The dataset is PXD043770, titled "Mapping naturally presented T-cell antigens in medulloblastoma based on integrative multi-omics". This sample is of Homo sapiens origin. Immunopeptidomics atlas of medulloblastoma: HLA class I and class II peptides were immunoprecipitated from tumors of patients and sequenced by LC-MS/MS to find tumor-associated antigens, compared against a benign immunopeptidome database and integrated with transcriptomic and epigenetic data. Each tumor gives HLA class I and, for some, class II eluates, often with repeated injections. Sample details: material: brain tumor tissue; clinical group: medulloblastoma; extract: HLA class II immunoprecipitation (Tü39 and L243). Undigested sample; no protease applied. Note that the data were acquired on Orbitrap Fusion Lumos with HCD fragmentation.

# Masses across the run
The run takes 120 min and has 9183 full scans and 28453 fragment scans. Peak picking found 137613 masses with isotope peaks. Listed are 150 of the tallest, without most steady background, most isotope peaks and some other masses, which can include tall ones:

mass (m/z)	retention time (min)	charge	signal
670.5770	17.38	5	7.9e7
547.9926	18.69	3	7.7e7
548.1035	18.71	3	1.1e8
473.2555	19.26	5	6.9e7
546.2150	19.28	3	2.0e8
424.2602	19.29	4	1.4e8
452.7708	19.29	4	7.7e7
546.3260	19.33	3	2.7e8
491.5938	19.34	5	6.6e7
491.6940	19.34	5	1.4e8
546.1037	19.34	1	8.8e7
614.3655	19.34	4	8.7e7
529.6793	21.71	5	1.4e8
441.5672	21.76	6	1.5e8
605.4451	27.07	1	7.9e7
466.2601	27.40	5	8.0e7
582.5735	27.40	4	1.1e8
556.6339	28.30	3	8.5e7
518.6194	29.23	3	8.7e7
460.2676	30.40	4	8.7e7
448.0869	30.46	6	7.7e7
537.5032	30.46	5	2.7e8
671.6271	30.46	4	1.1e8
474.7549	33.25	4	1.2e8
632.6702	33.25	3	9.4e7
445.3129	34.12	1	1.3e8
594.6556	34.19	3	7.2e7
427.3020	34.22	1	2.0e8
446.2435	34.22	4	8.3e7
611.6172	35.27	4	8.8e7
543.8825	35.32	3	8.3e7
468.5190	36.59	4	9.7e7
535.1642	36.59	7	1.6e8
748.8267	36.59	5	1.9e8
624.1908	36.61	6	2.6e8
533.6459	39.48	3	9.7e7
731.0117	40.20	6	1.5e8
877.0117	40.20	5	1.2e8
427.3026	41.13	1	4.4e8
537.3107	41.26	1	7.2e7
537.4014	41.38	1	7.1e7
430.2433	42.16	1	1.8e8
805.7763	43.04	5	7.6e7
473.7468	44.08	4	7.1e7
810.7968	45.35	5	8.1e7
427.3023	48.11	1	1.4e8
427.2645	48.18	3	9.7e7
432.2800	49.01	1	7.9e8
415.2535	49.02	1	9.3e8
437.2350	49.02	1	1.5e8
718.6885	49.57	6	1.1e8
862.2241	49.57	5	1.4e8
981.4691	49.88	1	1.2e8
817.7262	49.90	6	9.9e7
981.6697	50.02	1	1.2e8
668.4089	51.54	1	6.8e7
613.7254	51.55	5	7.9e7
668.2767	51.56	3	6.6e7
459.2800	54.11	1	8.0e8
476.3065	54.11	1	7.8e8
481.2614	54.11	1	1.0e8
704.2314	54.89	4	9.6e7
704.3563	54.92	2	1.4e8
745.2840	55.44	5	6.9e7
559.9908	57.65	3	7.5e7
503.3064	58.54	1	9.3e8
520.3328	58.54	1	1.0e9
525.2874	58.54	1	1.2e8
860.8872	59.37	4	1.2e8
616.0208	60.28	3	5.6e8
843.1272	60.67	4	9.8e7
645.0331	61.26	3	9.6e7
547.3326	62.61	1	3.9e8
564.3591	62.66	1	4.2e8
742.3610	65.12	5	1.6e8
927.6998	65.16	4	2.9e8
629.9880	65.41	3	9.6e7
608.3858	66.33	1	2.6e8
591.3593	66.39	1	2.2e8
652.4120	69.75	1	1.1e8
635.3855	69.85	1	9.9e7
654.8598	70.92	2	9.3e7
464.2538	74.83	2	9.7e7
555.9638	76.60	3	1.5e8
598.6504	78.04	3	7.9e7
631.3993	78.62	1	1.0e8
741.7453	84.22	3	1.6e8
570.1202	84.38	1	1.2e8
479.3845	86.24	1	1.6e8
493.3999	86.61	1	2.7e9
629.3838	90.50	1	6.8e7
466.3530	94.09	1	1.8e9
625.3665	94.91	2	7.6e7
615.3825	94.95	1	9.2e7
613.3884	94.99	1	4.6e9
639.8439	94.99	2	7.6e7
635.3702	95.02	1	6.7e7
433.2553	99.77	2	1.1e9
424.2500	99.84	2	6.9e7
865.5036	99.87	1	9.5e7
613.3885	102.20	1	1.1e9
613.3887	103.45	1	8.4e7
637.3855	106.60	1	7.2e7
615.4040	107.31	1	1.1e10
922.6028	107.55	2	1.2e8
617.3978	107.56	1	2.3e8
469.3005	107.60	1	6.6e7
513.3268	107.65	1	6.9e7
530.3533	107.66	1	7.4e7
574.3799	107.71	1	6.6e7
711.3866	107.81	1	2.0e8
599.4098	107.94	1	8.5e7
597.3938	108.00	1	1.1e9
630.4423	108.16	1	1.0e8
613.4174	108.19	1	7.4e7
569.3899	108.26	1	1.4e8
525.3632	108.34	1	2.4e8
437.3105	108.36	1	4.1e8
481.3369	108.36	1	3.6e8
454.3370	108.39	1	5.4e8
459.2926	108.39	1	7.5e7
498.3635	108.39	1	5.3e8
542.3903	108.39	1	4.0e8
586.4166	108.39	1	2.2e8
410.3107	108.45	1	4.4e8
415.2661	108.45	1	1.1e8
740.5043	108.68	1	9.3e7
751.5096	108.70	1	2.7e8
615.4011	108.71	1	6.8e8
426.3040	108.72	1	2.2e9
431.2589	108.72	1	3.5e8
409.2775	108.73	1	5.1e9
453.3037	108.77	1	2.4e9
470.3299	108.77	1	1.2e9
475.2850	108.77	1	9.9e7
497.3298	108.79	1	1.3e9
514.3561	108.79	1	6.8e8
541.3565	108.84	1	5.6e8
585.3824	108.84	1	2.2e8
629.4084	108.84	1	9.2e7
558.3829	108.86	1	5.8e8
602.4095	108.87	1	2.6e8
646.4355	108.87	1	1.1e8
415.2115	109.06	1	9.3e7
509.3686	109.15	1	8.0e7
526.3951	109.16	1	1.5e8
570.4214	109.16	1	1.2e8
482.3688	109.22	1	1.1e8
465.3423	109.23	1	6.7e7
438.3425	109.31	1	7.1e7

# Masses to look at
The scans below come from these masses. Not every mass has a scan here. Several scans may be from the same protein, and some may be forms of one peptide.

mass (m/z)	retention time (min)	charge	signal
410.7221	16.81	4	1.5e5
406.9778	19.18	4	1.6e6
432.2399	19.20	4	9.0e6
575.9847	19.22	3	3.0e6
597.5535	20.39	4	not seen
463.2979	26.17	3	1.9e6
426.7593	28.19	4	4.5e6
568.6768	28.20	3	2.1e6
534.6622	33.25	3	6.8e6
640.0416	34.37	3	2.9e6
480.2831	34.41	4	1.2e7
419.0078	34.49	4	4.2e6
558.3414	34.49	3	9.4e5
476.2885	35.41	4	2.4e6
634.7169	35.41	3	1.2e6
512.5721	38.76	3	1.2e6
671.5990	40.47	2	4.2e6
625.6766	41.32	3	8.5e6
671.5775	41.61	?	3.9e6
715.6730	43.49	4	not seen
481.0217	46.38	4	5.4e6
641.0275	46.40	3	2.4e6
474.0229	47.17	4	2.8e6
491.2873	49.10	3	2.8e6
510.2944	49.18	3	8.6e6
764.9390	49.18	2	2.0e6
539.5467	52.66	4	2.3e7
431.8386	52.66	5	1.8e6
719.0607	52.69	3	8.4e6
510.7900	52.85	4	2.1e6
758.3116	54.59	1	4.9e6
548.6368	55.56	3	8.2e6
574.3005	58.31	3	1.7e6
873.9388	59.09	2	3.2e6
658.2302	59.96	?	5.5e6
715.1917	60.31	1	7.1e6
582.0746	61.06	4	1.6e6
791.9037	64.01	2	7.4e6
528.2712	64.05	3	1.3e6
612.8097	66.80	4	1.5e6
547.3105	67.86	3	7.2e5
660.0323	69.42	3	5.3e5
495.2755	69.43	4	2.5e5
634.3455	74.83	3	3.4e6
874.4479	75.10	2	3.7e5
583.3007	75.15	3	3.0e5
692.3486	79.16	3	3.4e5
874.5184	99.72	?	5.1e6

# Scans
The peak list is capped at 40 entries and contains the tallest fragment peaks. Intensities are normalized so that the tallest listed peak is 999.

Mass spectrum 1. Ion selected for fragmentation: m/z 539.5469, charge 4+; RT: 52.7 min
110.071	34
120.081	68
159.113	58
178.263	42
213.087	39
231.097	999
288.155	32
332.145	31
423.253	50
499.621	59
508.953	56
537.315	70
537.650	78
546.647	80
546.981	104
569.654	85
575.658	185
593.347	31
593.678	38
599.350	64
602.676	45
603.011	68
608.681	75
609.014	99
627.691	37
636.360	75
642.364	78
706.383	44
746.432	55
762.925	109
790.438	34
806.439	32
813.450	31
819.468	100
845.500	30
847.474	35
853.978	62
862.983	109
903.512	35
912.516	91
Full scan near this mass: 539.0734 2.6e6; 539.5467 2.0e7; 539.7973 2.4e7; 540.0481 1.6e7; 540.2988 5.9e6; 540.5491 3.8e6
Assigned peaks:
m/z 231.097: y2 +PD
m/z 332.145: y3 +T
m/z 603.011: y15+++
m/z 746.432: b6
m/z 845.500: b7 +V
m/z 423.253: b7++
m/z 706.383: b11++
m/z 762.925: b12++ +L
m/z 508.953: b12+++
m/z 819.468: b13++ +I
m/z 546.647: b13+++
m/z 862.983: b14++ +S
m/z 575.658: b14+++
m/z 912.516: b15++ +V
m/z 608.681: b15+++
m/z 642.364: b16+++ +T
m/z 213.087: y2-H2O
m/z 853.978: b14-H2O++
m/z 903.512: b15-H2O++
m/z 288.155: SVT internal
m/z 110.071: H immonium
m/z 120.081: F immonium
m/z 546.981: b13+++ isotope
m/z 609.014: b15+++ isotope
Rank 1: FSNRIKVWKDHLISVTPD
Confidence: high
Source protein: Inter-alpha-trypsin inhibitor heavy chain H5 (ITIH5, Q86UX2)

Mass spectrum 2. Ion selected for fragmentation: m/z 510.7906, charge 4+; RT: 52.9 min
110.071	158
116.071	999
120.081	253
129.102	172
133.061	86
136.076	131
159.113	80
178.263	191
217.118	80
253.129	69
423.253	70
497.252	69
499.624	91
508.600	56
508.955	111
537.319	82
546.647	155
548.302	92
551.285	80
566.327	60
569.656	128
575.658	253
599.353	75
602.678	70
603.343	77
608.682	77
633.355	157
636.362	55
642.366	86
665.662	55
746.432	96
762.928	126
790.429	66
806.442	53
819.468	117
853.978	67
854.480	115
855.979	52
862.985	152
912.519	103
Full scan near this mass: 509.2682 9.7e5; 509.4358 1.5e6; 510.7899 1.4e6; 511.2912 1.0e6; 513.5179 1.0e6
Relative to scan 1, the neutral mass is about 115.03 Da lighter. Shared peaks include that scan's b12+++, b13++, b13+++, b14++, b14+++, b15++, b15+++ and b16+++. Shifted by that mass: scan 1's y2 to 116.071 (y1 here), y3 to 217.118 (y2 here).
Assigned peaks:
m/z 116.071: y1 +P
m/z 217.118: y2 +T
m/z 253.129: b4++
m/z 746.432: b6 +IK
m/z 423.253: b7++ +V
m/z 762.928: b12++
m/z 508.955: b12+++
m/z 819.468: b13++ +I
m/z 546.647: b13+++
m/z 862.985: b14++ +S
m/z 575.658: b14+++
m/z 912.519: b15++ +V
m/z 608.682: b15+++
m/z 642.366: b16+++ +T
m/z 853.978: b14-H2O++
m/z 110.071: H immonium
m/z 120.081: F immonium
m/z 854.480: b14-H2O++ isotope
Rank 1: FSNRIKVWKDHLISVTP
Confidence: high
Source protein: Inter-alpha-trypsin inhibitor heavy chain H5 (ITIH5, Q86UX2)

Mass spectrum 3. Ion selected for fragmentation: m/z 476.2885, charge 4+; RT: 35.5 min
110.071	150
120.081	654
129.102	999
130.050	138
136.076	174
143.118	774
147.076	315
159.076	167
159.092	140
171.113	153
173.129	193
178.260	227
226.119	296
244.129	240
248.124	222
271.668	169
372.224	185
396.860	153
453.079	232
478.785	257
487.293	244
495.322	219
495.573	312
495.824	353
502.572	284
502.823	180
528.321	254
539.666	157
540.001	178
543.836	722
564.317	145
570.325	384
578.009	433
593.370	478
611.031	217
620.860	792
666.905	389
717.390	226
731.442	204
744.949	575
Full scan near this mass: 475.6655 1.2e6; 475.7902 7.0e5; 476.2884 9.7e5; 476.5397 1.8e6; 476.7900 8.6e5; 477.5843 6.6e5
Assigned peaks:
m/z 147.076: y1 +Q
m/z 248.124: y2 +T
m/z 731.442: y6
m/z 487.293: y8++ +NK
m/z 543.836: y9++ +L
m/z 593.370: y10++ +V
m/z 666.905: y11++ +F
m/z 744.949: y13++ +GV
m/z 539.666: y14+++ +K
m/z 578.009: y15+++ +D
m/z 611.031: y16+++ +V
m/z 171.113: b2 +AV
m/z 570.325: b6
m/z 717.390: b7 +F
m/z 130.050: y1-NH3
m/z 478.785: y8-NH3++
m/z 143.118: a2
m/z 244.129: DK internal
m/z 120.081: F immonium
m/z 540.001: y14+++ isotope
Rank 1: AVDKGVFVLNKKNKLTQ
Confidence: fairly high
Source protein: Complement C3 (C3, P01024)

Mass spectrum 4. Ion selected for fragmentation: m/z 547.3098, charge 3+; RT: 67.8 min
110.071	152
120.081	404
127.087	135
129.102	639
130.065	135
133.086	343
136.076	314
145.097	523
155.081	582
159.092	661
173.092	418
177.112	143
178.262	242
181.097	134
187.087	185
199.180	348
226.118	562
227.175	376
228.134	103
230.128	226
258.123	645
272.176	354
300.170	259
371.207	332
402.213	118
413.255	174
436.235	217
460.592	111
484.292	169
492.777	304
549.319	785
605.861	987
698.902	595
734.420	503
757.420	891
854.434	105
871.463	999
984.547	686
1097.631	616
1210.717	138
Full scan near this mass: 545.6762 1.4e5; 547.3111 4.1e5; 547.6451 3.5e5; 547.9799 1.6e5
Assigned peaks:
m/z 757.420: y6
m/z 871.463: y7 +N
m/z 436.235: y7++
m/z 984.547: y8 +I
m/z 492.777: y8++
m/z 1097.631: y9 +L
m/z 549.319: y9++
m/z 1210.717: y10 +I
m/z 605.861: y10++
m/z 698.902: y11++ +W
m/z 734.420: y12++ +A
m/z 173.092: b2 +AT
m/z 187.087: y3-H2O++
m/z 854.434: y7-NH3
m/z 155.081: b2-H2O
m/z 226.118: b3-H2O
m/z 145.097: a2
m/z 199.180: IL-CO internal
m/z 227.175: IL internal
m/z 228.134: IN internal
m/z 230.128: AW-CO internal
m/z 258.123: AW internal
m/z 272.176: WI-CO internal
m/z 300.170: WI internal
m/z 371.207: AWI internal
m/z 413.255: WIL internal
m/z 484.292: AWIL internal
m/z 159.092: W immonium
Rank 1: ATAWILINPLRKED
Confidence: high
Source protein: Insulin-like growth factor-binding protein-like 1 (IGFBPL1, Q8WX77)

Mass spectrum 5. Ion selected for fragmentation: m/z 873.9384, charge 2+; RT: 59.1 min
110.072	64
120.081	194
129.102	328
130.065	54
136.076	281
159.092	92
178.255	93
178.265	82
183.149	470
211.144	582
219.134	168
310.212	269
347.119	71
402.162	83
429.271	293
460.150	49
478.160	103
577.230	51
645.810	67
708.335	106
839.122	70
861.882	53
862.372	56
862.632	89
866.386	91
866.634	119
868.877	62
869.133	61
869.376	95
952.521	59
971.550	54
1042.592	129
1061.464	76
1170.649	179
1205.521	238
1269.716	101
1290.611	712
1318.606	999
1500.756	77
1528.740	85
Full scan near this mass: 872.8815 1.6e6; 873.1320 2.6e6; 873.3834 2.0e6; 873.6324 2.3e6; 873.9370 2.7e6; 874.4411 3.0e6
Assigned peaks:
m/z 219.134: y2 +VT
m/z 429.271: y4 +PI
m/z 971.550: y9
m/z 1042.592: y10 +A
m/z 1170.649: y11 +Q
m/z 1269.716: y12 +V
m/z 347.119: b4
m/z 478.160: b5 +M
m/z 577.230: b6 +V
m/z 1061.464: b10
m/z 1205.521: b12 +SG
m/z 1318.606: b13 +I
m/z 708.335: b14++ +P
m/z 1528.740: b15 +I
m/z 460.150: b5-H2O
m/z 1290.611: a13
m/z 1500.756: a15
m/z 310.212: PIV internal
Rank 1: SGSDMVQAERSGIPIVT
Confidence: high
Source protein: Complement C3 (C3, P01024)

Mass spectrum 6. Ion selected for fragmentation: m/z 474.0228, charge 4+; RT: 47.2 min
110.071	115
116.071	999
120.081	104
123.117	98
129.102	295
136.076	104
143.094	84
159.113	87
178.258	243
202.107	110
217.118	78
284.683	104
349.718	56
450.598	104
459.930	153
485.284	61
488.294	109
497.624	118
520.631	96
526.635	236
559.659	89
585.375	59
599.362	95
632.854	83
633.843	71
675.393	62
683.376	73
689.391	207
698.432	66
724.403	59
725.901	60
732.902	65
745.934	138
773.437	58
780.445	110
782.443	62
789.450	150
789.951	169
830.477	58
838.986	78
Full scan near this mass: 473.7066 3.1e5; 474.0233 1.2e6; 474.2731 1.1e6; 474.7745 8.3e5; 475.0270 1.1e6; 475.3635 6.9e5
Relative to scan 2, this peptide measures about 147.07 Da lighter. Recurring here: scan 2's y1 and y2. Moved by the same mass, divided by the ion's charge: that scan's b6 to 599.362 (b5 here), b7++ to 349.718 (b6++ here), b12++ to 689.391 (b11++ here), b12+++ to 459.930 (b11+++ here), b13++ to 745.934 (b12++ here).
Assigned peaks:
m/z 116.071: y1 +P
m/z 217.118: y2 +T
m/z 599.362: b5
m/z 698.432: b6 +V
m/z 349.718: b6++
m/z 632.854: b10++
m/z 689.391: b11++ +L
m/z 459.930: b11+++
m/z 745.934: b12++ +I
m/z 497.624: b12+++
m/z 789.450: b13++ +S
m/z 526.635: b13+++
m/z 838.986: b14++ +V
m/z 559.659: b14+++
m/z 780.445: b13-H2O++
m/z 830.477: b14-NH3++
m/z 110.071: H immonium
m/z 789.951: b13++ isotope
Rank 1: SNRIKVWKDHLISVTP
Confidence: high
Source protein: Inter-alpha-trypsin inhibitor heavy chain H5 (ITIH5, Q86UX2)

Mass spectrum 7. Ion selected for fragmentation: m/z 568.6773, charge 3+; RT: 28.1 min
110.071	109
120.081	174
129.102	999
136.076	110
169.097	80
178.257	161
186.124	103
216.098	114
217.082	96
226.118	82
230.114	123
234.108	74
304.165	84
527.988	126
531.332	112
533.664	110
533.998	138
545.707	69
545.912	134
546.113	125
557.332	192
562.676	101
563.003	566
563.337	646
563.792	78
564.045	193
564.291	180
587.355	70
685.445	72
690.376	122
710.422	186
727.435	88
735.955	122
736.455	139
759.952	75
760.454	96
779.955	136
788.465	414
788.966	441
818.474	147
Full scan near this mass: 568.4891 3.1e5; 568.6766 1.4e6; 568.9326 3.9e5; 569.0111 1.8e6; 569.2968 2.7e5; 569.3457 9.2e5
Assigned peaks:
m/z 234.108: y2 +QS
m/z 690.376: y6
m/z 818.474: y7 +K
m/z 587.355: y10++ +LNK
m/z 710.422: y12++ +FV
m/z 759.952: y13++ +V
m/z 788.465: y14++ +G
m/z 186.124: b2 +KG
m/z 531.332: b5 +VFV
m/z 685.445: b12++
m/z 735.955: b13++ +T
m/z 216.098: y2-H2O
m/z 217.082: y2-NH3
m/z 779.955: y14-NH3++
m/z 169.097: b2-NH3
m/z 727.435: b13-NH3++
m/z 562.676: precursor-H2O+++
m/z 563.003: precursor-NH3+++
m/z 304.165: GVF internal
m/z 120.081: F immonium
m/z 563.337: precursor-NH3+++ isotope
m/z 736.455: b13++ isotope
m/z 760.454: y13++ isotope
m/z 788.966: y14++ isotope
Rank 1: KGVFVLNKKNKLTQS
Confidence: high
Source protein: Complement C3 (C3, P01024)

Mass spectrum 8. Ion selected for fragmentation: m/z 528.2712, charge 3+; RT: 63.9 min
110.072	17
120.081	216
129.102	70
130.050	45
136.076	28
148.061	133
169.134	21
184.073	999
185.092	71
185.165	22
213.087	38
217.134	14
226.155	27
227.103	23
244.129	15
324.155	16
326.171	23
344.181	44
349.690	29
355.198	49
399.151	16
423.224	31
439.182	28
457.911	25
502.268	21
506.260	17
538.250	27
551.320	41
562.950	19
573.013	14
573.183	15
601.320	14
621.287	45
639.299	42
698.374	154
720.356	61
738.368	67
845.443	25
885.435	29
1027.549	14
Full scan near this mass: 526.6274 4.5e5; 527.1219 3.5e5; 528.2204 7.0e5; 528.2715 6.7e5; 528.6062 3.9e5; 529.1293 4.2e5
Assigned peaks:
m/z 148.061: y1 +E
m/z 344.181: y3 +PV
m/z 601.320: y5 +KE
m/z 698.374: y6 +P
m/z 349.690: y6++
m/z 845.443: y7 +F
m/z 423.224: y7++
m/z 213.087: b2 +DP
m/z 439.182: b4 +PE
m/z 538.250: b5 +V
m/z 639.299: b6 +T
m/z 738.368: b7 +V
m/z 885.435: b8 +F
m/z 130.050: y1-H2O
m/z 326.171: y3-H2O
m/z 1027.549: y9-H2O
m/z 621.287: b6-H2O
m/z 720.356: b7-H2O
m/z 185.092: a2
m/z 226.155: PK internal
m/z 227.103: PE internal
m/z 324.155: PPE internal
m/z 355.198: PKE internal
m/z 502.268: FPKE internal
m/z 551.320: PKEPV internal
m/z 120.081: F immonium
Rank 1: DPPEVTVFPKEPVE
Confidence: high
Source protein: HLA class II histocompatibility antigen, DP alpha 1 chain (HLA-DPA1, P20036)

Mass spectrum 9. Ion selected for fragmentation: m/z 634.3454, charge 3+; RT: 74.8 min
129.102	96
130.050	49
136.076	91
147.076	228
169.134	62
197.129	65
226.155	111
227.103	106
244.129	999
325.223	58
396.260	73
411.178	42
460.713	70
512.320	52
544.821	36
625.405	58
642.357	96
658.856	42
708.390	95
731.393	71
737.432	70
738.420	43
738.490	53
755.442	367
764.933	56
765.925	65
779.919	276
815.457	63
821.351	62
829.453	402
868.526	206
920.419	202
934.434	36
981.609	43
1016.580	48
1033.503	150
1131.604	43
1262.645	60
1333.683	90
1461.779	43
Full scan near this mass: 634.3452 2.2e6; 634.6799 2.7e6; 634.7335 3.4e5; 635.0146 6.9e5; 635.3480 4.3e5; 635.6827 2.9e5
Assigned peaks:
m/z 147.076: y1 +Q
m/z 244.129: y2 +P
m/z 642.357: y5 +RLE
m/z 755.442: y6 +L
m/z 868.526: y7 +L
m/z 981.609: y8 +L
m/z 197.129: b2 +VP
m/z 325.223: b3 +K
m/z 396.260: b4 +A
m/z 920.419: b8
m/z 460.713: b8++
m/z 1033.503: b9 +L
m/z 708.390: b12++ +LLR
m/z 764.933: b13++ +L
m/z 829.453: b14++ +E
m/z 130.050: y1-NH3
m/z 227.103: y2-NH3
m/z 737.432: y6-H2O
m/z 738.420: y6-NH3
m/z 169.134: a2
m/z 226.155: PK internal
m/z 512.320: LRLE internal
m/z 136.076: Y immonium
Rank 1: VPKAMDYDLLLRLEPQ
Confidence: high
Source protein: Laminin subunit beta-2 (LAMB2, P55268)

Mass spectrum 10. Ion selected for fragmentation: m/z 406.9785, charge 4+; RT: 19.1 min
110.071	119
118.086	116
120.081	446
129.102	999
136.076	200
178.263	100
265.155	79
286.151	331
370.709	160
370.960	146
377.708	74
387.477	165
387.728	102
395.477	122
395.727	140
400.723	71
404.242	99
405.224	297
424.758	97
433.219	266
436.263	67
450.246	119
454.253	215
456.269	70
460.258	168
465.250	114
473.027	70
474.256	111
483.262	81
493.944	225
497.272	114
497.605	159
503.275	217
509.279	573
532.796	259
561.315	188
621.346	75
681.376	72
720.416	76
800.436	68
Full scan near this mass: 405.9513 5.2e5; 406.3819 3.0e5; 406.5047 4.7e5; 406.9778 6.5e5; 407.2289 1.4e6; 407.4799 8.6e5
Assigned peaks:
m/z 118.086: y1 +V
m/z 265.155: y2 +F
m/z 720.416: y6
m/z 424.758: y7++ +K
m/z 532.796: y9++ +SE
m/z 286.151: b2 +RE
m/z 433.219: b3 +F
m/z 561.315: b4 +K
m/z 454.253: b11+++
m/z 503.275: b12+++ +F
m/z 405.224: a3
m/z 456.269: KGRN internal
m/z 120.081: F immonium
Rank 1: REFKSEKGRNKFV
Confidence: high
Source protein: Complement C3 (C3, P01024)

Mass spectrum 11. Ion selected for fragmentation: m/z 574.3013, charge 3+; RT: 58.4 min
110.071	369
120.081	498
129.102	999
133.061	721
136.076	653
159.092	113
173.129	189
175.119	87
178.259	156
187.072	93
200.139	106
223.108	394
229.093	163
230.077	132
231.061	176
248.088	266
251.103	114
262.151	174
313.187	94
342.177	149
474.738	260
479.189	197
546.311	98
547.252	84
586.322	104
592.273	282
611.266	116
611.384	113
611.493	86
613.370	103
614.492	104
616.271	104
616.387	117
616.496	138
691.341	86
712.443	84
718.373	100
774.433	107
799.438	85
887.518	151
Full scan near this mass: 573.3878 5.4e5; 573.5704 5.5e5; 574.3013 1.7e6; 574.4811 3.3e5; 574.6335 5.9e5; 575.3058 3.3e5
Assigned peaks:
m/z 133.061: y1 +N
m/z 248.088: y2 +D
m/z 718.373: y7
m/z 251.103: b2 +SY
m/z 479.189: b4 +NN
m/z 592.273: b5 +I
m/z 691.341: b6 +V
m/z 230.077: y2-H2O
m/z 231.061: y2-NH3
m/z 799.438: y8-H2O
m/z 223.108: a2
m/z 313.187: VVN internal
m/z 342.177: NNI internal
m/z 136.076: Y immonium
Rank 1: SYNNIVVNVKTAVADN
Confidence: fairly high
Source protein: Laminin subunit alpha-2 (LAMA2, P24043)

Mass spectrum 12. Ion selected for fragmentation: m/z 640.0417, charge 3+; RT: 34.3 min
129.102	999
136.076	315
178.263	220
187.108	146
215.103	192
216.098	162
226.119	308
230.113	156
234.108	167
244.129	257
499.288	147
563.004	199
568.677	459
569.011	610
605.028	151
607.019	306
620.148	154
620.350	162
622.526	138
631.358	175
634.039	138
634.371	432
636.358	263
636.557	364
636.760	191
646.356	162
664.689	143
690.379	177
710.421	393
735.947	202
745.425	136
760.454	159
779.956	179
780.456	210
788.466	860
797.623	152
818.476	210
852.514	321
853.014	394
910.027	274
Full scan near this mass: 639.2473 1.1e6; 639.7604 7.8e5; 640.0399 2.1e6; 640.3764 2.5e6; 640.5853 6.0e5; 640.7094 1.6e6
Against scan 7, the neutral mass is about 214.09 Da heavier. Recurring here: scan 7's y2, y6, y7, y12++ and y14++. Shifted by that mass: that scan's b5 to 745.425 (b7 here).
Assigned peaks:
m/z 234.108: y2 +QS
m/z 690.379: y6
m/z 818.476: y7 +K
m/z 710.421: y12++
m/z 788.466: y14++ +GV
m/z 852.514: y15++ +K
m/z 568.677: y15+++
m/z 910.027: y16++ +D
m/z 607.019: y16+++
m/z 215.103: b2 +VD
m/z 499.288: b5 +KGV
m/z 646.356: b6 +F
m/z 745.425: b7 +V
m/z 735.947: b13++
m/z 216.098: y2-H2O
m/z 779.956: y14-NH3++
m/z 187.108: a2
m/z 634.039: precursor-H2O+++
m/z 634.371: precursor-NH3+++
m/z 569.011: y15+++ isotope
m/z 780.456: y14-NH3++ isotope
m/z 853.014: y15++ isotope
Rank 1: VDKGVFVLNKKNKLTQS
Confidence: high
Source protein: Complement C3 (C3, P01024)

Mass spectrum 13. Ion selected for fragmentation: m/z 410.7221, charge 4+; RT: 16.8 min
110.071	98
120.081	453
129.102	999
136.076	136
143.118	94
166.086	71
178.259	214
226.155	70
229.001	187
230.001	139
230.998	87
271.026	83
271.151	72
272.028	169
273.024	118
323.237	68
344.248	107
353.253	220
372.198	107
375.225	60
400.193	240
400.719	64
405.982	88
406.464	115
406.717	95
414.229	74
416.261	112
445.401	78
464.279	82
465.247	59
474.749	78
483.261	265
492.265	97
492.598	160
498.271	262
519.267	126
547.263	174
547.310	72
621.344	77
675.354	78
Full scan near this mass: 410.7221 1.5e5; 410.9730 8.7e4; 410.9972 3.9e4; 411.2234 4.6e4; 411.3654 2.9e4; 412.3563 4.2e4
Assigned peaks:
m/z 166.086: y1 +F
m/z 621.344: y5
m/z 375.225: y6++ +K
m/z 483.261: y8++ +SE
m/z 547.310: y9++ +K
m/z 414.229: y10+++ +F
m/z 271.151: b2 +NR
m/z 400.193: b3 +E
m/z 547.263: b4 +F
m/z 675.354: b5 +K
m/z 492.265: b12+++
m/z 474.749: y8-NH3++
m/z 372.198: a3
m/z 519.267: a4
m/z 406.464: precursor-NH3++++
m/z 120.081: F immonium
m/z 406.717: precursor-NH3++++ isotope
m/z 492.598: b12+++ isotope
Rank 1: NREFKSEKGRNKF
Confidence: high
Source protein: Complement C3 (C3, P01024)

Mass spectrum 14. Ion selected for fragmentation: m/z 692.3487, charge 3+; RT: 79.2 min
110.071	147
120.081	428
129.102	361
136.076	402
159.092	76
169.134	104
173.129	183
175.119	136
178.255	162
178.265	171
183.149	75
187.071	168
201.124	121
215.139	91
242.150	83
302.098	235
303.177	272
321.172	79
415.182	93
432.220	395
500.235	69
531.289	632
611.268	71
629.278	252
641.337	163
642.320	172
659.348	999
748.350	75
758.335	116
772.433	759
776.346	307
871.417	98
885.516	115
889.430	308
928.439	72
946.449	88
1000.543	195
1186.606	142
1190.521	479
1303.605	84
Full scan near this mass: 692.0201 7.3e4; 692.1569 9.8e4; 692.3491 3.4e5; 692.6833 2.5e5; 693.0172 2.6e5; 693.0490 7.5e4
Assigned peaks:
m/z 175.119: y1 +R
m/z 303.177: y2 +Q
m/z 432.220: y3 +E
m/z 531.289: y4 +V
m/z 659.348: y5 +Q
m/z 772.433: y6 +L
m/z 885.516: y7 +L
m/z 1000.543: y8 +D
m/z 1186.606: y10 +GE
m/z 500.235: b5
m/z 629.278: b6 +E
m/z 776.346: b7 +F
m/z 889.430: b8 +L
m/z 946.449: b9 +G
m/z 1190.521: b11 +ED
m/z 1303.605: b12 +L
m/z 641.337: y5-H2O
m/z 642.320: y5-NH3
m/z 321.172: y5-H2O++
m/z 611.268: b6-H2O
m/z 758.335: b7-H2O
m/z 871.417: b8-H2O
m/z 928.439: b9-H2O
m/z 748.350: a7
m/z 187.071: GE internal
m/z 242.150: LQ internal
m/z 302.098: GED internal
m/z 415.182: LGED internal
m/z 120.081: F immonium
Rank 1: TPETAEFLGEDLLQVEQR
Confidence: high
Source protein: SH3 domain-binding protein 1 (SH3BP1, Q9Y3L3)

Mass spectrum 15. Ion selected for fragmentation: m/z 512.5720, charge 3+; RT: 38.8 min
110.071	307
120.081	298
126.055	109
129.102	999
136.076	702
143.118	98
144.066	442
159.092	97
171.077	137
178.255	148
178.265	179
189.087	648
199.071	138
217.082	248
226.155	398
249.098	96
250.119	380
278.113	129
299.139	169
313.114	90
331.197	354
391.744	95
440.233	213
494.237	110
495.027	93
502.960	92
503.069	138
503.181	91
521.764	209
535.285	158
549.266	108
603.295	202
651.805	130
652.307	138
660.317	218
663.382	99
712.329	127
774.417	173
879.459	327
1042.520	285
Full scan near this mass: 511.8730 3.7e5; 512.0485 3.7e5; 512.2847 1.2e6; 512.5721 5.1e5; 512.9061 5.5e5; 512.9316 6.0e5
Assigned peaks:
m/z 331.197: y3 +PKS
m/z 535.285: y5 +GF
m/z 663.382: y6 +K
m/z 879.459: y8 +SE
m/z 440.233: y8++
m/z 1042.520: y9 +Y
m/z 521.764: y9++
m/z 603.295: y10++ +Y
m/z 660.317: y11++ +N
m/z 217.082: b2 +DT
m/z 774.417: y7-H2O
m/z 651.805: y11-NH3++
m/z 199.071: b2-H2O
m/z 313.114: b3-H2O
m/z 189.087: a2
m/z 226.155: PK internal
m/z 250.119: NY-CO internal
m/z 278.113: NY internal
m/z 120.081: F immonium
m/z 136.076: Y immonium
m/z 652.307: y11-NH3++ isotope
Rank 1: DTNYYSEKGFPKS
Confidence: high
Source protein: Tetraspanin-6 (TSPAN6, O43657)

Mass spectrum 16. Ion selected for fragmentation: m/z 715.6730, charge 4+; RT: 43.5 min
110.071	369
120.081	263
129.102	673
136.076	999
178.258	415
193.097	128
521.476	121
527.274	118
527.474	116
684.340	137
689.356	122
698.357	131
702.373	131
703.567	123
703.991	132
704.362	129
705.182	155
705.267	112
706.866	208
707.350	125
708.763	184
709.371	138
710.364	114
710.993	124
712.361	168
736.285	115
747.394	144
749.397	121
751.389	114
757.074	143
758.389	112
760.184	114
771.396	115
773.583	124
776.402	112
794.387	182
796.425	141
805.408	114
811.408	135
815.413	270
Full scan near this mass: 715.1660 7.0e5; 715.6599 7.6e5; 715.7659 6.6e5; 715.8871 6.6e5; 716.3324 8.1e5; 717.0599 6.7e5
Assigned peaks: none made
Rank 1: no reliable match

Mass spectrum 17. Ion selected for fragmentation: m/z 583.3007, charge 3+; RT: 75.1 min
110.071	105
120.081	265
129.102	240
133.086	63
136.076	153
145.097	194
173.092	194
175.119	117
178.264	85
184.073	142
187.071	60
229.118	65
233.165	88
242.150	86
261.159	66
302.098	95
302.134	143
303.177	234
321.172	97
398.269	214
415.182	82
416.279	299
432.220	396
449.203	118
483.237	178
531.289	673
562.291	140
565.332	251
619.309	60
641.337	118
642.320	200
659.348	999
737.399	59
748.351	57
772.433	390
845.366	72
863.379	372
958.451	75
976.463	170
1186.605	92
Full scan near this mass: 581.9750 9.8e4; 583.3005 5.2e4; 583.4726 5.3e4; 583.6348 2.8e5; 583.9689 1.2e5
Compared with scan 14, this peptide measures about 327.14 Da lighter. Recurring here: scan 14's y1, y2, y3, y4, y5, y6 and y10. Moved by the same mass: scan 14's b5 to 173.092 (b2 here), b6 to 302.134 (b3 here), b7 to 449.203 (b4 here), b8 to 562.291 (b5 here), b9 to 619.309 (b6 here).
Assigned peaks:
m/z 175.119: y1 +R
m/z 303.177: y2 +Q
m/z 432.220: y3 +E
m/z 531.289: y4 +V
m/z 659.348: y5 +Q
m/z 772.433: y6 +L
m/z 1186.605: y10
m/z 173.092: b2 +TA
m/z 302.134: b3 +E
m/z 449.203: b4 +F
m/z 562.291: b5 +L
m/z 619.309: b6 +G
m/z 748.351: b7 +E
m/z 863.379: b8 +D
m/z 976.463: b9 +L
m/z 641.337: y5-H2O
m/z 642.320: y5-NH3
m/z 321.172: y5-H2O++
m/z 845.366: b8-H2O
m/z 958.451: b9-H2O
m/z 145.097: a2
m/z 187.071: GE internal
m/z 229.118: DL internal
m/z 233.165: FL-CO internal
m/z 242.150: LQ internal
m/z 261.159: FL internal
m/z 302.098: GED internal
m/z 415.182: LGED internal
m/z 120.081: F immonium
Rank 1: TAEFLGEDLLQVEQR
Confidence: high
Source protein: SH3 domain-binding protein 1 (SH3BP1, Q9Y3L3)

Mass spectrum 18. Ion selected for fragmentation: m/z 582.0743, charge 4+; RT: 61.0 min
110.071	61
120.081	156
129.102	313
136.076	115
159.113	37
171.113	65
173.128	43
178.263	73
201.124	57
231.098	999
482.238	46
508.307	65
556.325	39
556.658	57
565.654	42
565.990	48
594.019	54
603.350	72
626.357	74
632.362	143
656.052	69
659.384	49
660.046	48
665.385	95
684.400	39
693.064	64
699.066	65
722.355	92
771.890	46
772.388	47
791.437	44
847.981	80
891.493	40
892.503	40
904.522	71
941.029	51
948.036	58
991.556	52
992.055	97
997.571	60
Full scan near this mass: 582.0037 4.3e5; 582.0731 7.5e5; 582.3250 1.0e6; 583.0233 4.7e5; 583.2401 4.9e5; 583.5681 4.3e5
Relative to scan 1, this peptide measures about 170.11 Da heavier. Shared peaks include that scan's y2. Shifted by that mass, divided by the ion's charge: scan 1's b7++ to 508.307 (b9++ here), b11++ to 791.437 (b13++ here), b12++ to 847.981 (b14++ here), b12+++ to 565.654 (b14+++ here), b13++ to 904.522 (b15++ here).
Assigned peaks:
m/z 231.098: y2 +PD
m/z 171.113: b2 +IG
m/z 508.307: b9++
m/z 791.437: b13++
m/z 847.981: b14++ +L
m/z 565.654: b14+++
m/z 904.522: b15++ +I
m/z 603.350: b15+++
m/z 948.036: b16++ +S
m/z 632.362: b16+++
m/z 997.571: b17++ +V
m/z 699.066: b18+++ +T
m/z 173.128: IS-CO internal
m/z 201.124: IS internal
m/z 110.071: H immonium
m/z 120.081: F immonium
m/z 565.990: b14+++ isotope
Rank 1: IGFSNRIKVWKDHLISVTPD
Confidence: fairly high
Source protein: Inter-alpha-trypsin inhibitor heavy chain H5 (ITIH5, Q86UX2)

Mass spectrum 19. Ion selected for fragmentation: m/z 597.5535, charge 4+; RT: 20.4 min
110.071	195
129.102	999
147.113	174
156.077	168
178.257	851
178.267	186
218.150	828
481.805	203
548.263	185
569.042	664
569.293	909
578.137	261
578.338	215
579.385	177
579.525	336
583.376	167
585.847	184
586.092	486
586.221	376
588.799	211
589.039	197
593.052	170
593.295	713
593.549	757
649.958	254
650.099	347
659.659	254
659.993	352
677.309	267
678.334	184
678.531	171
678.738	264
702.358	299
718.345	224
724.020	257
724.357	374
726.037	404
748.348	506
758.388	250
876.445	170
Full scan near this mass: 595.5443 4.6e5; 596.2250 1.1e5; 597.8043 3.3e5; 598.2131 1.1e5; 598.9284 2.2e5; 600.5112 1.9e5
Assigned peaks:
m/z 147.113: y1 +K
m/z 218.150: y2 +A
m/z 548.263: y6
m/z 677.309: y7 +E
m/z 748.348: y8 +A
m/z 876.445: y9 +K
m/z 659.659: y19+++
m/z 702.358: y20+++ +K
m/z 726.037: y21+++ +A
m/z 758.388: y22+++ +P
m/z 569.042: y22++++
m/z 724.020: b21+++
m/z 129.102: y1-H2O
m/z 593.052: precursor-H2O++++
m/z 593.295: precursor-NH3++++
m/z 569.293: y22++++ isotope
m/z 593.549: precursor-NH3++++ isotope
m/z 659.993: y19+++ isotope
m/z 724.357: b21+++ isotope
Rank 1: NPAKNRDASTLQSQKAEGTGDAK
Confidence: fairly high
Source protein: High mobility group nucleosome-binding domain-containing protein 4 (HMGN4, O00479)

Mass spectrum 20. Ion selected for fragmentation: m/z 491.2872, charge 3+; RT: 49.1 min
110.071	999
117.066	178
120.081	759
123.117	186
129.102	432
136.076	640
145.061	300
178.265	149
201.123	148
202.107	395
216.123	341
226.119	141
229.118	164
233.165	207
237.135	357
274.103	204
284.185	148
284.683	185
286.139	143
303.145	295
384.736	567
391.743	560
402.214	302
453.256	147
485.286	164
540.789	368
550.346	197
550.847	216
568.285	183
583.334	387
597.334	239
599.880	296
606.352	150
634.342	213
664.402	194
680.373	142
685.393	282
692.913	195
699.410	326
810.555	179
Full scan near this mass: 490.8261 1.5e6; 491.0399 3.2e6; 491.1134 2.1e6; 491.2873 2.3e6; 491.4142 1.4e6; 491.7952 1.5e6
Assigned peaks:
m/z 550.346: y10++
m/z 599.880: y11++ +V
m/z 664.402: y12++ +E
m/z 692.913: y13++ +G
m/z 145.061: b2 +SG
m/z 274.103: b3 +E
m/z 286.139: y3-H2O
m/z 117.066: a2
m/z 485.286: precursor-H2O+++
m/z 550.847: y10++ isotope
Rank 1: SGEVVLSRKVLLDG
Confidence: fairly high
Source protein: Complement C3 (C3, P01024)

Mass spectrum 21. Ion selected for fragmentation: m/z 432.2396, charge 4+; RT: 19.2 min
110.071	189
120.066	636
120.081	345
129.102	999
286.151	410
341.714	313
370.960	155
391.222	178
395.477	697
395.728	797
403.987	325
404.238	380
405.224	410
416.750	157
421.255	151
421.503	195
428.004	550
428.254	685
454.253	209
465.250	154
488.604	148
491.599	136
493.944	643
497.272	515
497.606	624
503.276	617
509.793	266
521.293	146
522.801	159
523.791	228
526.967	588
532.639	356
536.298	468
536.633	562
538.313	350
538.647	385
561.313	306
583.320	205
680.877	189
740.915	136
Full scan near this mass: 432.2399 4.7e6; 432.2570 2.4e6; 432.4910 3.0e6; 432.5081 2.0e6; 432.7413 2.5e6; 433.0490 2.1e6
Against scan 10, this peptide measures about 101.04 Da heavier. Shared peaks include that scan's b2, b4, b11+++ and b12+++. Moved by the same mass, divided by the ion's charge: that scan's y9++ to 583.320 (y10++ here).
Assigned peaks:
m/z 120.066: y1 +T
m/z 583.320: y10++
m/z 286.151: b2 +RE
m/z 561.313: b4 +FK
m/z 680.877: b11++
m/z 454.253: b11+++
m/z 503.276: b12+++ +F
m/z 536.298: b13+++ +V
m/z 405.224: a3
m/z 120.081: F immonium
m/z 536.633: b13+++ isotope
Rank 1: REFKSEKGRNKFVT
Confidence: fairly high
Source protein: Complement C3 (C3, P01024)

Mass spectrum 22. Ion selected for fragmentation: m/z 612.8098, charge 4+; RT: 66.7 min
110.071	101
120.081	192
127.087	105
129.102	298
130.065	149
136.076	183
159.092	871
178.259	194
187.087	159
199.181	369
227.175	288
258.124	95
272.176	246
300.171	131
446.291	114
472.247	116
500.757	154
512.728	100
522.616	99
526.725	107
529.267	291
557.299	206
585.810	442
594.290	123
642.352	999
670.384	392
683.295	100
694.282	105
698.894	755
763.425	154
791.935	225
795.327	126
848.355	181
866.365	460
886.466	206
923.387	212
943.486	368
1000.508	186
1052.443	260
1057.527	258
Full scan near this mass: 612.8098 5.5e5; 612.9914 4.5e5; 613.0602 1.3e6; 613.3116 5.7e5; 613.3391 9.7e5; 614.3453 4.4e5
Assigned peaks:
m/z 943.486: y8
m/z 472.247: y8++
m/z 1057.527: y9 +N
m/z 529.267: y9++
m/z 585.810: y10++ +I
m/z 642.352: y11++ +L
m/z 698.894: y12++ +I
m/z 791.935: y13++ +W
m/z 694.282: b7
m/z 795.327: b8 +T
m/z 866.365: b9 +A
m/z 1052.443: b10 +W
m/z 526.725: b10++
m/z 848.355: b9-H2O
m/z 127.087: a2
m/z 199.181: IL-CO internal
m/z 227.175: IL internal
m/z 258.124: AW internal
m/z 272.176: WI-CO internal
m/z 300.171: WI internal
m/z 110.071: H immonium
m/z 159.092: W immonium
Rank 1: GPSDHEATAWILINPLRKEDEG
Confidence: fairly high
Source protein: Insulin-like growth factor-binding protein-like 1 (IGFBPL1, Q8WX77)

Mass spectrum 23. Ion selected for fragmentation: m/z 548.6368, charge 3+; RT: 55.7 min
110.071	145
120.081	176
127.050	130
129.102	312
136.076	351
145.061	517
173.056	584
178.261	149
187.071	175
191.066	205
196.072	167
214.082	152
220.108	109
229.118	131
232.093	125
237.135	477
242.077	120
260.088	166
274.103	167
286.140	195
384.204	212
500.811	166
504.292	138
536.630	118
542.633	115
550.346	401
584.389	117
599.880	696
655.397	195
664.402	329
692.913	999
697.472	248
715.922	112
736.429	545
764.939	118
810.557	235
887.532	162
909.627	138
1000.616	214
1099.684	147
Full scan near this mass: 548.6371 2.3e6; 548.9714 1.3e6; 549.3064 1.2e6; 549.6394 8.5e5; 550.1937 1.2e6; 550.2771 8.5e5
Relative to scan 20, this peptide measures about 172.05 Da heavier. Shared peaks include scan 20's y10++, y11++, y12++ and y13++.
Assigned peaks:
m/z 191.066: y2 +DG
m/z 887.532: y8
m/z 1000.616: y9 +L
m/z 500.811: y9++
m/z 1099.684: y10 +V
m/z 550.346: y10++
m/z 599.880: y11++ +V
m/z 664.402: y12++ +E
m/z 692.913: y13++ +G
m/z 736.429: y14++ +S
m/z 764.939: y15++ +G
m/z 173.056: b2 +DG
m/z 260.088: b3 +S
m/z 286.140: y3-H2O
m/z 655.397: y12-H2O++
m/z 242.077: b3-H2O
m/z 145.061: a2
m/z 232.093: a3
m/z 542.633: precursor-H2O+++
m/z 187.071: GE internal
m/z 229.118: EV internal
m/z 274.103: SGE internal
Rank 1: DGSGEVVLSRKVLLDG
Confidence: high
Source protein: Complement C3 (C3, P01024)

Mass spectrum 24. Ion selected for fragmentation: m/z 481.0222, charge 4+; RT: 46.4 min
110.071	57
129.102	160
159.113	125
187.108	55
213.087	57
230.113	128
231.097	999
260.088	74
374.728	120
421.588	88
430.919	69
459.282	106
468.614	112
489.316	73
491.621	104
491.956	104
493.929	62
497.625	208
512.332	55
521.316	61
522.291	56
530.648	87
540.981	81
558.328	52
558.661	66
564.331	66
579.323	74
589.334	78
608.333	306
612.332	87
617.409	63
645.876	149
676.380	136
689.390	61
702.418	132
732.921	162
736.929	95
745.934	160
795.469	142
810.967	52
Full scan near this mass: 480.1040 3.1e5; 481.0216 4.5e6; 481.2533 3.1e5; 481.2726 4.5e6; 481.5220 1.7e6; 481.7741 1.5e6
Against scan 1, this peptide measures about 234.10 Da lighter. Shared peaks include scan 1's y2. Moved by the same mass, divided by the ion's charge: scan 1's b6 to 512.332 (b4 here), b11++ to 589.334 (b9++ here), b12++ to 645.876 (b10++ here), b12+++ to 430.919 (b10+++ here), b13++ to 702.418 (b11++ here).
Assigned peaks:
m/z 231.097: y2 +PD
m/z 512.332: b4
m/z 589.334: b9++
m/z 645.876: b10++ +L
m/z 430.919: b10+++
m/z 702.418: b11++ +I
m/z 468.614: b11+++
m/z 745.934: b12++ +S
m/z 497.625: b12+++
m/z 795.469: b13++ +V
m/z 530.648: b13+++
m/z 564.331: b14+++ +T
m/z 213.087: y2-H2O
m/z 736.929: b12-H2O++
m/z 159.113: SV-CO internal
m/z 187.108: SV internal
m/z 110.071: H immonium
Rank 1: NRIKVWKDHLISVTPD
Confidence: fairly high
Source protein: Inter-alpha-trypsin inhibitor heavy chain H5 (ITIH5, Q86UX2)

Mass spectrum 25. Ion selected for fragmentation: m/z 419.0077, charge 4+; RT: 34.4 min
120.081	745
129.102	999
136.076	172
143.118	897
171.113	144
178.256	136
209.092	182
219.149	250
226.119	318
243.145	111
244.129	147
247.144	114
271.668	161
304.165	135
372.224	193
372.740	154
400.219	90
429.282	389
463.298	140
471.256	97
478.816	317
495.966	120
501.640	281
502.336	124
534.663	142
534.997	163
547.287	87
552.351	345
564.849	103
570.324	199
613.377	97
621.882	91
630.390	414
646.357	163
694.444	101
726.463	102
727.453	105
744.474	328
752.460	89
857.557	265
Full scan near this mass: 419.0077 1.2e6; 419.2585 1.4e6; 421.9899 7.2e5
Relative to scan 3, the neutral mass is about 229.12 Da lighter. Shared peaks include scan 3's b2 and b6. Shifted by that mass, divided by the ion's charge: scan 3's y8++ to 372.740 (y6++ here), y9++ to 429.282 (y7++ here), y10++ to 478.816 (y8++ here), y11++ to 552.351 (y9++ here), y13++ to 630.390 (y11++ here).
Assigned peaks:
m/z 502.336: y4
m/z 744.474: y6 +NK
m/z 372.740: y6++
m/z 857.557: y7 +L
m/z 429.282: y7++
m/z 478.816: y8++ +V
m/z 552.351: y9++ +F
m/z 630.390: y11++ +GV
m/z 694.444: y12++ +K
m/z 463.298: y12+++
m/z 501.640: y13+++ +D
m/z 534.663: y14+++ +V
m/z 171.113: b2 +AV
m/z 471.256: b5 +DKG
m/z 570.324: b6 +V
m/z 727.453: y6-NH3
m/z 621.882: y11-NH3++
m/z 400.219: b8-NH3++
m/z 143.118: a2
m/z 219.149: VF-CO internal
m/z 243.145: NK internal
m/z 244.129: DK internal
m/z 247.144: VF internal
m/z 304.165: GVF internal
m/z 120.081: F immonium
m/z 534.997: y14+++ isotope
Rank 1: AVDKGVFVLNKKNKL
Confidence: high
Source protein: Complement C3 (C3, P01024)

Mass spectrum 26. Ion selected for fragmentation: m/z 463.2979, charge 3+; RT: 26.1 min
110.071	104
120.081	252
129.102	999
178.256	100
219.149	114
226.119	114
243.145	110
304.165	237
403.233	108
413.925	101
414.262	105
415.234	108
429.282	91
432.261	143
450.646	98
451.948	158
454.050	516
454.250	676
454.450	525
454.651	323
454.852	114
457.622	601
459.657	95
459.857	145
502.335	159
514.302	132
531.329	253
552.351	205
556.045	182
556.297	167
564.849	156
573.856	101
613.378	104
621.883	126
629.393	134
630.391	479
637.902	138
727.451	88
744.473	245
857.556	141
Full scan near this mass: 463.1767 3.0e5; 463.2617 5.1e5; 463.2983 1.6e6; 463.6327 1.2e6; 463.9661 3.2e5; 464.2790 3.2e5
Relative to scan 25, the neutral mass is about 285.13 Da lighter. Shared peaks include scan 25's y4, y6, y7, y7++, y9++ and y11++.
Assigned peaks:
m/z 502.335: y4
m/z 744.473: y6 +NK
m/z 857.556: y7 +L
m/z 429.282: y7++
m/z 552.351: y9++ +FV
m/z 630.391: y11++ +GV
m/z 432.261: b4
m/z 531.329: b5 +V
m/z 564.849: b10++
m/z 727.451: y6-NH3
m/z 621.883: y11-NH3++
m/z 415.234: b4-NH3
m/z 514.302: b5-NH3
m/z 457.622: precursor-NH3+++
m/z 304.165: GVF internal
m/z 403.233: GVFV internal
m/z 120.081: F immonium
Rank 1: KGVFVLNKKNKL
Confidence: high
Source protein: Complement C3 (C3, P01024)

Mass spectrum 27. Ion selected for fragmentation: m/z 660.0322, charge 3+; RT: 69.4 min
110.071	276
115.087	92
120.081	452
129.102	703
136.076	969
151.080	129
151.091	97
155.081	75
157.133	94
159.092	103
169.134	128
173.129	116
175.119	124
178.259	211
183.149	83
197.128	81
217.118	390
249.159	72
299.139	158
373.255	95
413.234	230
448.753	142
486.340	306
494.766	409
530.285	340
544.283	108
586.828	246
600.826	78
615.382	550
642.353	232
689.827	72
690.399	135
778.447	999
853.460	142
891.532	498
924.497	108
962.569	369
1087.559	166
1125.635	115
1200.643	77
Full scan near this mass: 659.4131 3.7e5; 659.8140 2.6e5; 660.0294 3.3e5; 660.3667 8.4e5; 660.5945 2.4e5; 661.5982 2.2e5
Assigned peaks:
m/z 175.119: y1 +R
m/z 373.255: y3 +VV
m/z 486.340: y4 +L
m/z 615.382: y5 +E
m/z 778.447: y6 +Y
m/z 891.532: y7 +L
m/z 962.569: y8 +A
m/z 1125.635: y9 +Y
m/z 690.399: b5
m/z 853.460: b6 +Y
m/z 1087.559: b8 +YA
m/z 544.283: b8++
m/z 1200.643: b9 +L
m/z 600.826: b9++
m/z 924.497: y14-NH3++
m/z 136.076: Y immonium
Rank 1: IREKYYYALYELVVR
Confidence: high
Source protein: Laminin subunit beta-2 (LAMB2, P55268)

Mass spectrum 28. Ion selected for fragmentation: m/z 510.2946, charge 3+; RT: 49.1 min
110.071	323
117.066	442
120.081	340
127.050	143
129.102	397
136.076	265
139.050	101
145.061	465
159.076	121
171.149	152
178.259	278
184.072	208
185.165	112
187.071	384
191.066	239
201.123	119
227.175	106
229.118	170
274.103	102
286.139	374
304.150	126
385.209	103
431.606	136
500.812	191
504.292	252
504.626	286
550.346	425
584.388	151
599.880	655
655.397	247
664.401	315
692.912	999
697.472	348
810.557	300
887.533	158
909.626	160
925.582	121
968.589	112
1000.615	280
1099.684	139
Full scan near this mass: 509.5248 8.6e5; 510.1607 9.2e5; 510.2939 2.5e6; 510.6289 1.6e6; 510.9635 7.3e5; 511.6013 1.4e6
Compared with scan 20, the neutral mass is about 57.02 Da heavier. Recurring here: scan 20's y10++, y11++, y12++ and y13++.
Assigned peaks:
m/z 191.066: y2 +DG
m/z 304.150: y3 +L
m/z 887.533: y8
m/z 1000.615: y9 +L
m/z 500.812: y9++
m/z 1099.684: y10 +V
m/z 550.346: y10++
m/z 599.880: y11++ +V
m/z 664.401: y12++ +E
m/z 692.912: y13++ +G
m/z 145.061: b2 +GS
m/z 286.139: y3-H2O
m/z 655.397: y12-H2O++
m/z 127.050: b2-H2O
m/z 184.072: b3-H2O
m/z 117.066: a2
m/z 504.292: precursor-H2O+++
m/z 159.076: GE-CO internal
m/z 187.071: GE internal
m/z 201.123: LS internal
m/z 227.175: LL internal
m/z 229.118: EV internal
m/z 274.103: SGE internal
m/z 385.209: GEVV internal
m/z 504.626: precursor-H2O+++ isotope
Rank 1: GSGEVVLSRKVLLDG
Confidence: high
Source protein: Complement C3 (C3, P01024)

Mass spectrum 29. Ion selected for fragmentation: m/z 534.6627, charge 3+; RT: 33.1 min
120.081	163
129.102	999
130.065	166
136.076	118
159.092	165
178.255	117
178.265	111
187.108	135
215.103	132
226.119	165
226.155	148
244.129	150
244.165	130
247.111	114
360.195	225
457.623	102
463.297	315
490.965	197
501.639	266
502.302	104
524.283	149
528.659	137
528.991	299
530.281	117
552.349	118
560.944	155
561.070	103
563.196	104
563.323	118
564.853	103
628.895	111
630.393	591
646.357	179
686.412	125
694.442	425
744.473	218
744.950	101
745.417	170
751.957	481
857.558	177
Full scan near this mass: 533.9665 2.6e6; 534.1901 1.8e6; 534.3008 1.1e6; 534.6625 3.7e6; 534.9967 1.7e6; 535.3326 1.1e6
Against scan 25, this peptide measures about 71.04 Da lighter. The peaks in common include scan 25's y6, y7, y9++, y11++, y12++, y12+++ and y13+++.
Assigned peaks:
m/z 744.473: y6
m/z 857.558: y7 +L
m/z 552.349: y9++ +FV
m/z 630.393: y11++ +GV
m/z 694.442: y12++ +K
m/z 463.297: y12+++
m/z 751.957: y13++ +D
m/z 501.639: y13+++
m/z 215.103: b2 +VD
m/z 646.357: b6
m/z 745.417: b7 +V
m/z 187.108: a2
m/z 528.659: precursor-H2O+++
m/z 528.991: precursor-NH3+++
m/z 244.129: DK internal
m/z 120.081: F immonium
Rank 1: VDKGVFVLNKKNKL
Confidence: high
Source protein: Complement C3 (C3, P01024)

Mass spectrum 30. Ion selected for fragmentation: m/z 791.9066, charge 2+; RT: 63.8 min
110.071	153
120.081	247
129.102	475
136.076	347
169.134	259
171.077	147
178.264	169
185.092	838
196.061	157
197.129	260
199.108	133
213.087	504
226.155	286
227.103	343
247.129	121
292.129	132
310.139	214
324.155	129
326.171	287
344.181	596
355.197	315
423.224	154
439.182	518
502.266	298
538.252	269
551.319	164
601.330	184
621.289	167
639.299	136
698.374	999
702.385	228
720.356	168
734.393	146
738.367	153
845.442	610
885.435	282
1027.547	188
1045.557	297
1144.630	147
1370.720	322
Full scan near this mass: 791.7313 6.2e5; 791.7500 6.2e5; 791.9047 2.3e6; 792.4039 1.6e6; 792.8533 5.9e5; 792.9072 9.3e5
Same neutral mass as scan 8, in a different charge state and at about the same time. The peaks in common include that scan's b5, b6, b7, b8, y3, y6, y7 and y7++.
Assigned peaks:
m/z 247.129: y2 +VE
m/z 344.181: y3 +P
m/z 698.374: y6 +PKE
m/z 845.442: y7 +F
m/z 423.224: y7++
m/z 1045.557: y9 +TV
m/z 1144.630: y10 +V
m/z 1370.720: y12 +PE
m/z 734.393: y13++ +P
m/z 213.087: b2 +DP
m/z 310.139: b3 +P
m/z 439.182: b4 +E
m/z 538.252: b5 +V
m/z 639.299: b6 +T
m/z 738.367: b7 +V
m/z 885.435: b8 +F
m/z 326.171: y3-H2O
m/z 1027.547: y9-H2O
m/z 292.129: b3-H2O
m/z 621.289: b6-H2O
m/z 720.356: b7-H2O
m/z 185.092: a2
m/z 169.134: PV-CO internal
m/z 197.129: PV internal
m/z 199.108: PE-CO internal
m/z 226.155: PK internal
m/z 227.103: PE internal
m/z 324.155: PPE internal
m/z 355.197: PKE internal
m/z 502.266: FPKE internal
m/z 551.319: PKEPV internal
m/z 120.081: F immonium
Rank 1: DPPEVTVFPKEPVE
Confidence: high
Source protein: HLA class II histocompatibility antigen, DP alpha 1 chain (HLA-DPA1, P20036)

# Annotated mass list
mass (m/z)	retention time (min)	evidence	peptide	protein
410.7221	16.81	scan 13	NREFKSEKGRNKF	C3
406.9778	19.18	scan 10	REFKSEKGRNKFV	C3
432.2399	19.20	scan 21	REFKSEKGRNKFVT	C3
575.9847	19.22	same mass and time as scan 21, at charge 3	REFKSEKGRNKFVT	C3
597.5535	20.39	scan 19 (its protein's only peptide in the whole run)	NPAKNRDASTLQSQKAEGTGDAK	HMGN4 (rests on one peptide)
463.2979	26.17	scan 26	KGVFVLNKKNKL	C3
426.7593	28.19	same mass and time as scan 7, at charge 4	KGVFVLNKKNKLTQS	C3
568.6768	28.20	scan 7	KGVFVLNKKNKLTQS	C3
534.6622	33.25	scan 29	VDKGVFVLNKKNKL	C3
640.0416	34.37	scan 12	VDKGVFVLNKKNKLTQS	C3
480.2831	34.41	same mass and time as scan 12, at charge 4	VDKGVFVLNKKNKLTQS	C3
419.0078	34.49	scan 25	AVDKGVFVLNKKNKL	C3
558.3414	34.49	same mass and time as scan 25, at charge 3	AVDKGVFVLNKKNKL	C3
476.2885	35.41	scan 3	AVDKGVFVLNKKNKLTQ	C3
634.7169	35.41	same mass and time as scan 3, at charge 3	AVDKGVFVLNKKNKLTQ	C3
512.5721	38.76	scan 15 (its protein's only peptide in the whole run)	DTNYYSEKGFPKS	TSPAN6 (rests on one peptide)
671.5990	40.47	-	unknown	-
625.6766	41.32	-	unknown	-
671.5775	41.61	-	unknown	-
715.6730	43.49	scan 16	unknown	-
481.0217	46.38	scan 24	NRIKVWKDHLISVTPD	ITIH5
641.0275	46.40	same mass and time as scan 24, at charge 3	NRIKVWKDHLISVTPD	ITIH5
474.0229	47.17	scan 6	SNRIKVWKDHLISVTP	ITIH5
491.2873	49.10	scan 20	SGEVVLSRKVLLDG	C3
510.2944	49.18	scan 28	GSGEVVLSRKVLLDG	C3
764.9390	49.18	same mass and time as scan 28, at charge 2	GSGEVVLSRKVLLDG	C3
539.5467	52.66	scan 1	FSNRIKVWKDHLISVTPD	ITIH5
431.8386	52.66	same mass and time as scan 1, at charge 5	FSNRIKVWKDHLISVTPD	ITIH5
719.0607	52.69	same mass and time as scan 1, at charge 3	FSNRIKVWKDHLISVTPD	ITIH5
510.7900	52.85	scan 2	FSNRIKVWKDHLISVTP	ITIH5
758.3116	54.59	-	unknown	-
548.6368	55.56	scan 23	DGSGEVVLSRKVLLDG	C3
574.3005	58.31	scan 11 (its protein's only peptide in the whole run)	SYNNIVVNVKTAVADN	LAMA2 (rests on one peptide)
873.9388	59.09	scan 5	SGSDMVQAERSGIPIVT	C3
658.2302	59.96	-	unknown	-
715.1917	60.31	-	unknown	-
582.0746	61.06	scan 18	IGFSNRIKVWKDHLISVTPD	ITIH5
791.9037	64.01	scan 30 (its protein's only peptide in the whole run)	DPPEVTVFPKEPVE	HLA-DPA1 (rests on one peptide)
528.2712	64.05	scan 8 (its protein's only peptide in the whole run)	DPPEVTVFPKEPVE	HLA-DPA1 (rests on one peptide)
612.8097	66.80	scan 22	GPSDHEATAWILINPLRKEDEG	IGFBPL1
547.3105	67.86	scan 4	ATAWILINPLRKED	IGFBPL1
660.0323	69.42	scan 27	IREKYYYALYELVVR	LAMB2
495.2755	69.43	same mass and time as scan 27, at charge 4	IREKYYYALYELVVR	LAMB2
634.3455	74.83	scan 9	VPKAMDYDLLLRLEPQ	LAMB2
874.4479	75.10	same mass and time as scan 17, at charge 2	TAEFLGEDLLQVEQR	SH3BP1
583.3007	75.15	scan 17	TAEFLGEDLLQVEQR	SH3BP1
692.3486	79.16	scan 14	TPETAEFLGEDLLQVEQR	SH3BP1
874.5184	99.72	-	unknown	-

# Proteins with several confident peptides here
- Scans 1, 2, 6, 18 and 24: 5 peptides of Inter-alpha-trypsin inhibitor heavy chain H5 (ITIH5, Q86UX2). These scans cover residues 334-353 of its 942 residues.
- Scans 3, 5, 7, 10, 12, 13, 20, 21, 23, 25, 26, 28 and 29: 13 peptides of Complement C3 (C3, P01024). These scans cover residues 93-107, 295-310, 334-350 and 597-614 of its 1663 residues.
- Scans 4 and 22: 2 peptides of Insulin-like growth factor-binding protein-like 1 (IGFBPL1, Q8WX77). These scans cover residues 218-239 of its 278 residues.
- Scans 9 and 27: 2 peptides of Laminin subunit beta-2 (LAMB2, P55268). These scans cover residues 266-280 and 615-630 of its 1798 residues.
- Scans 14 and 17: 2 peptides of SH3 domain-binding protein 1 (SH3BP1, Q9Y3L3). These scans cover residues 21-38 of its 701 residues.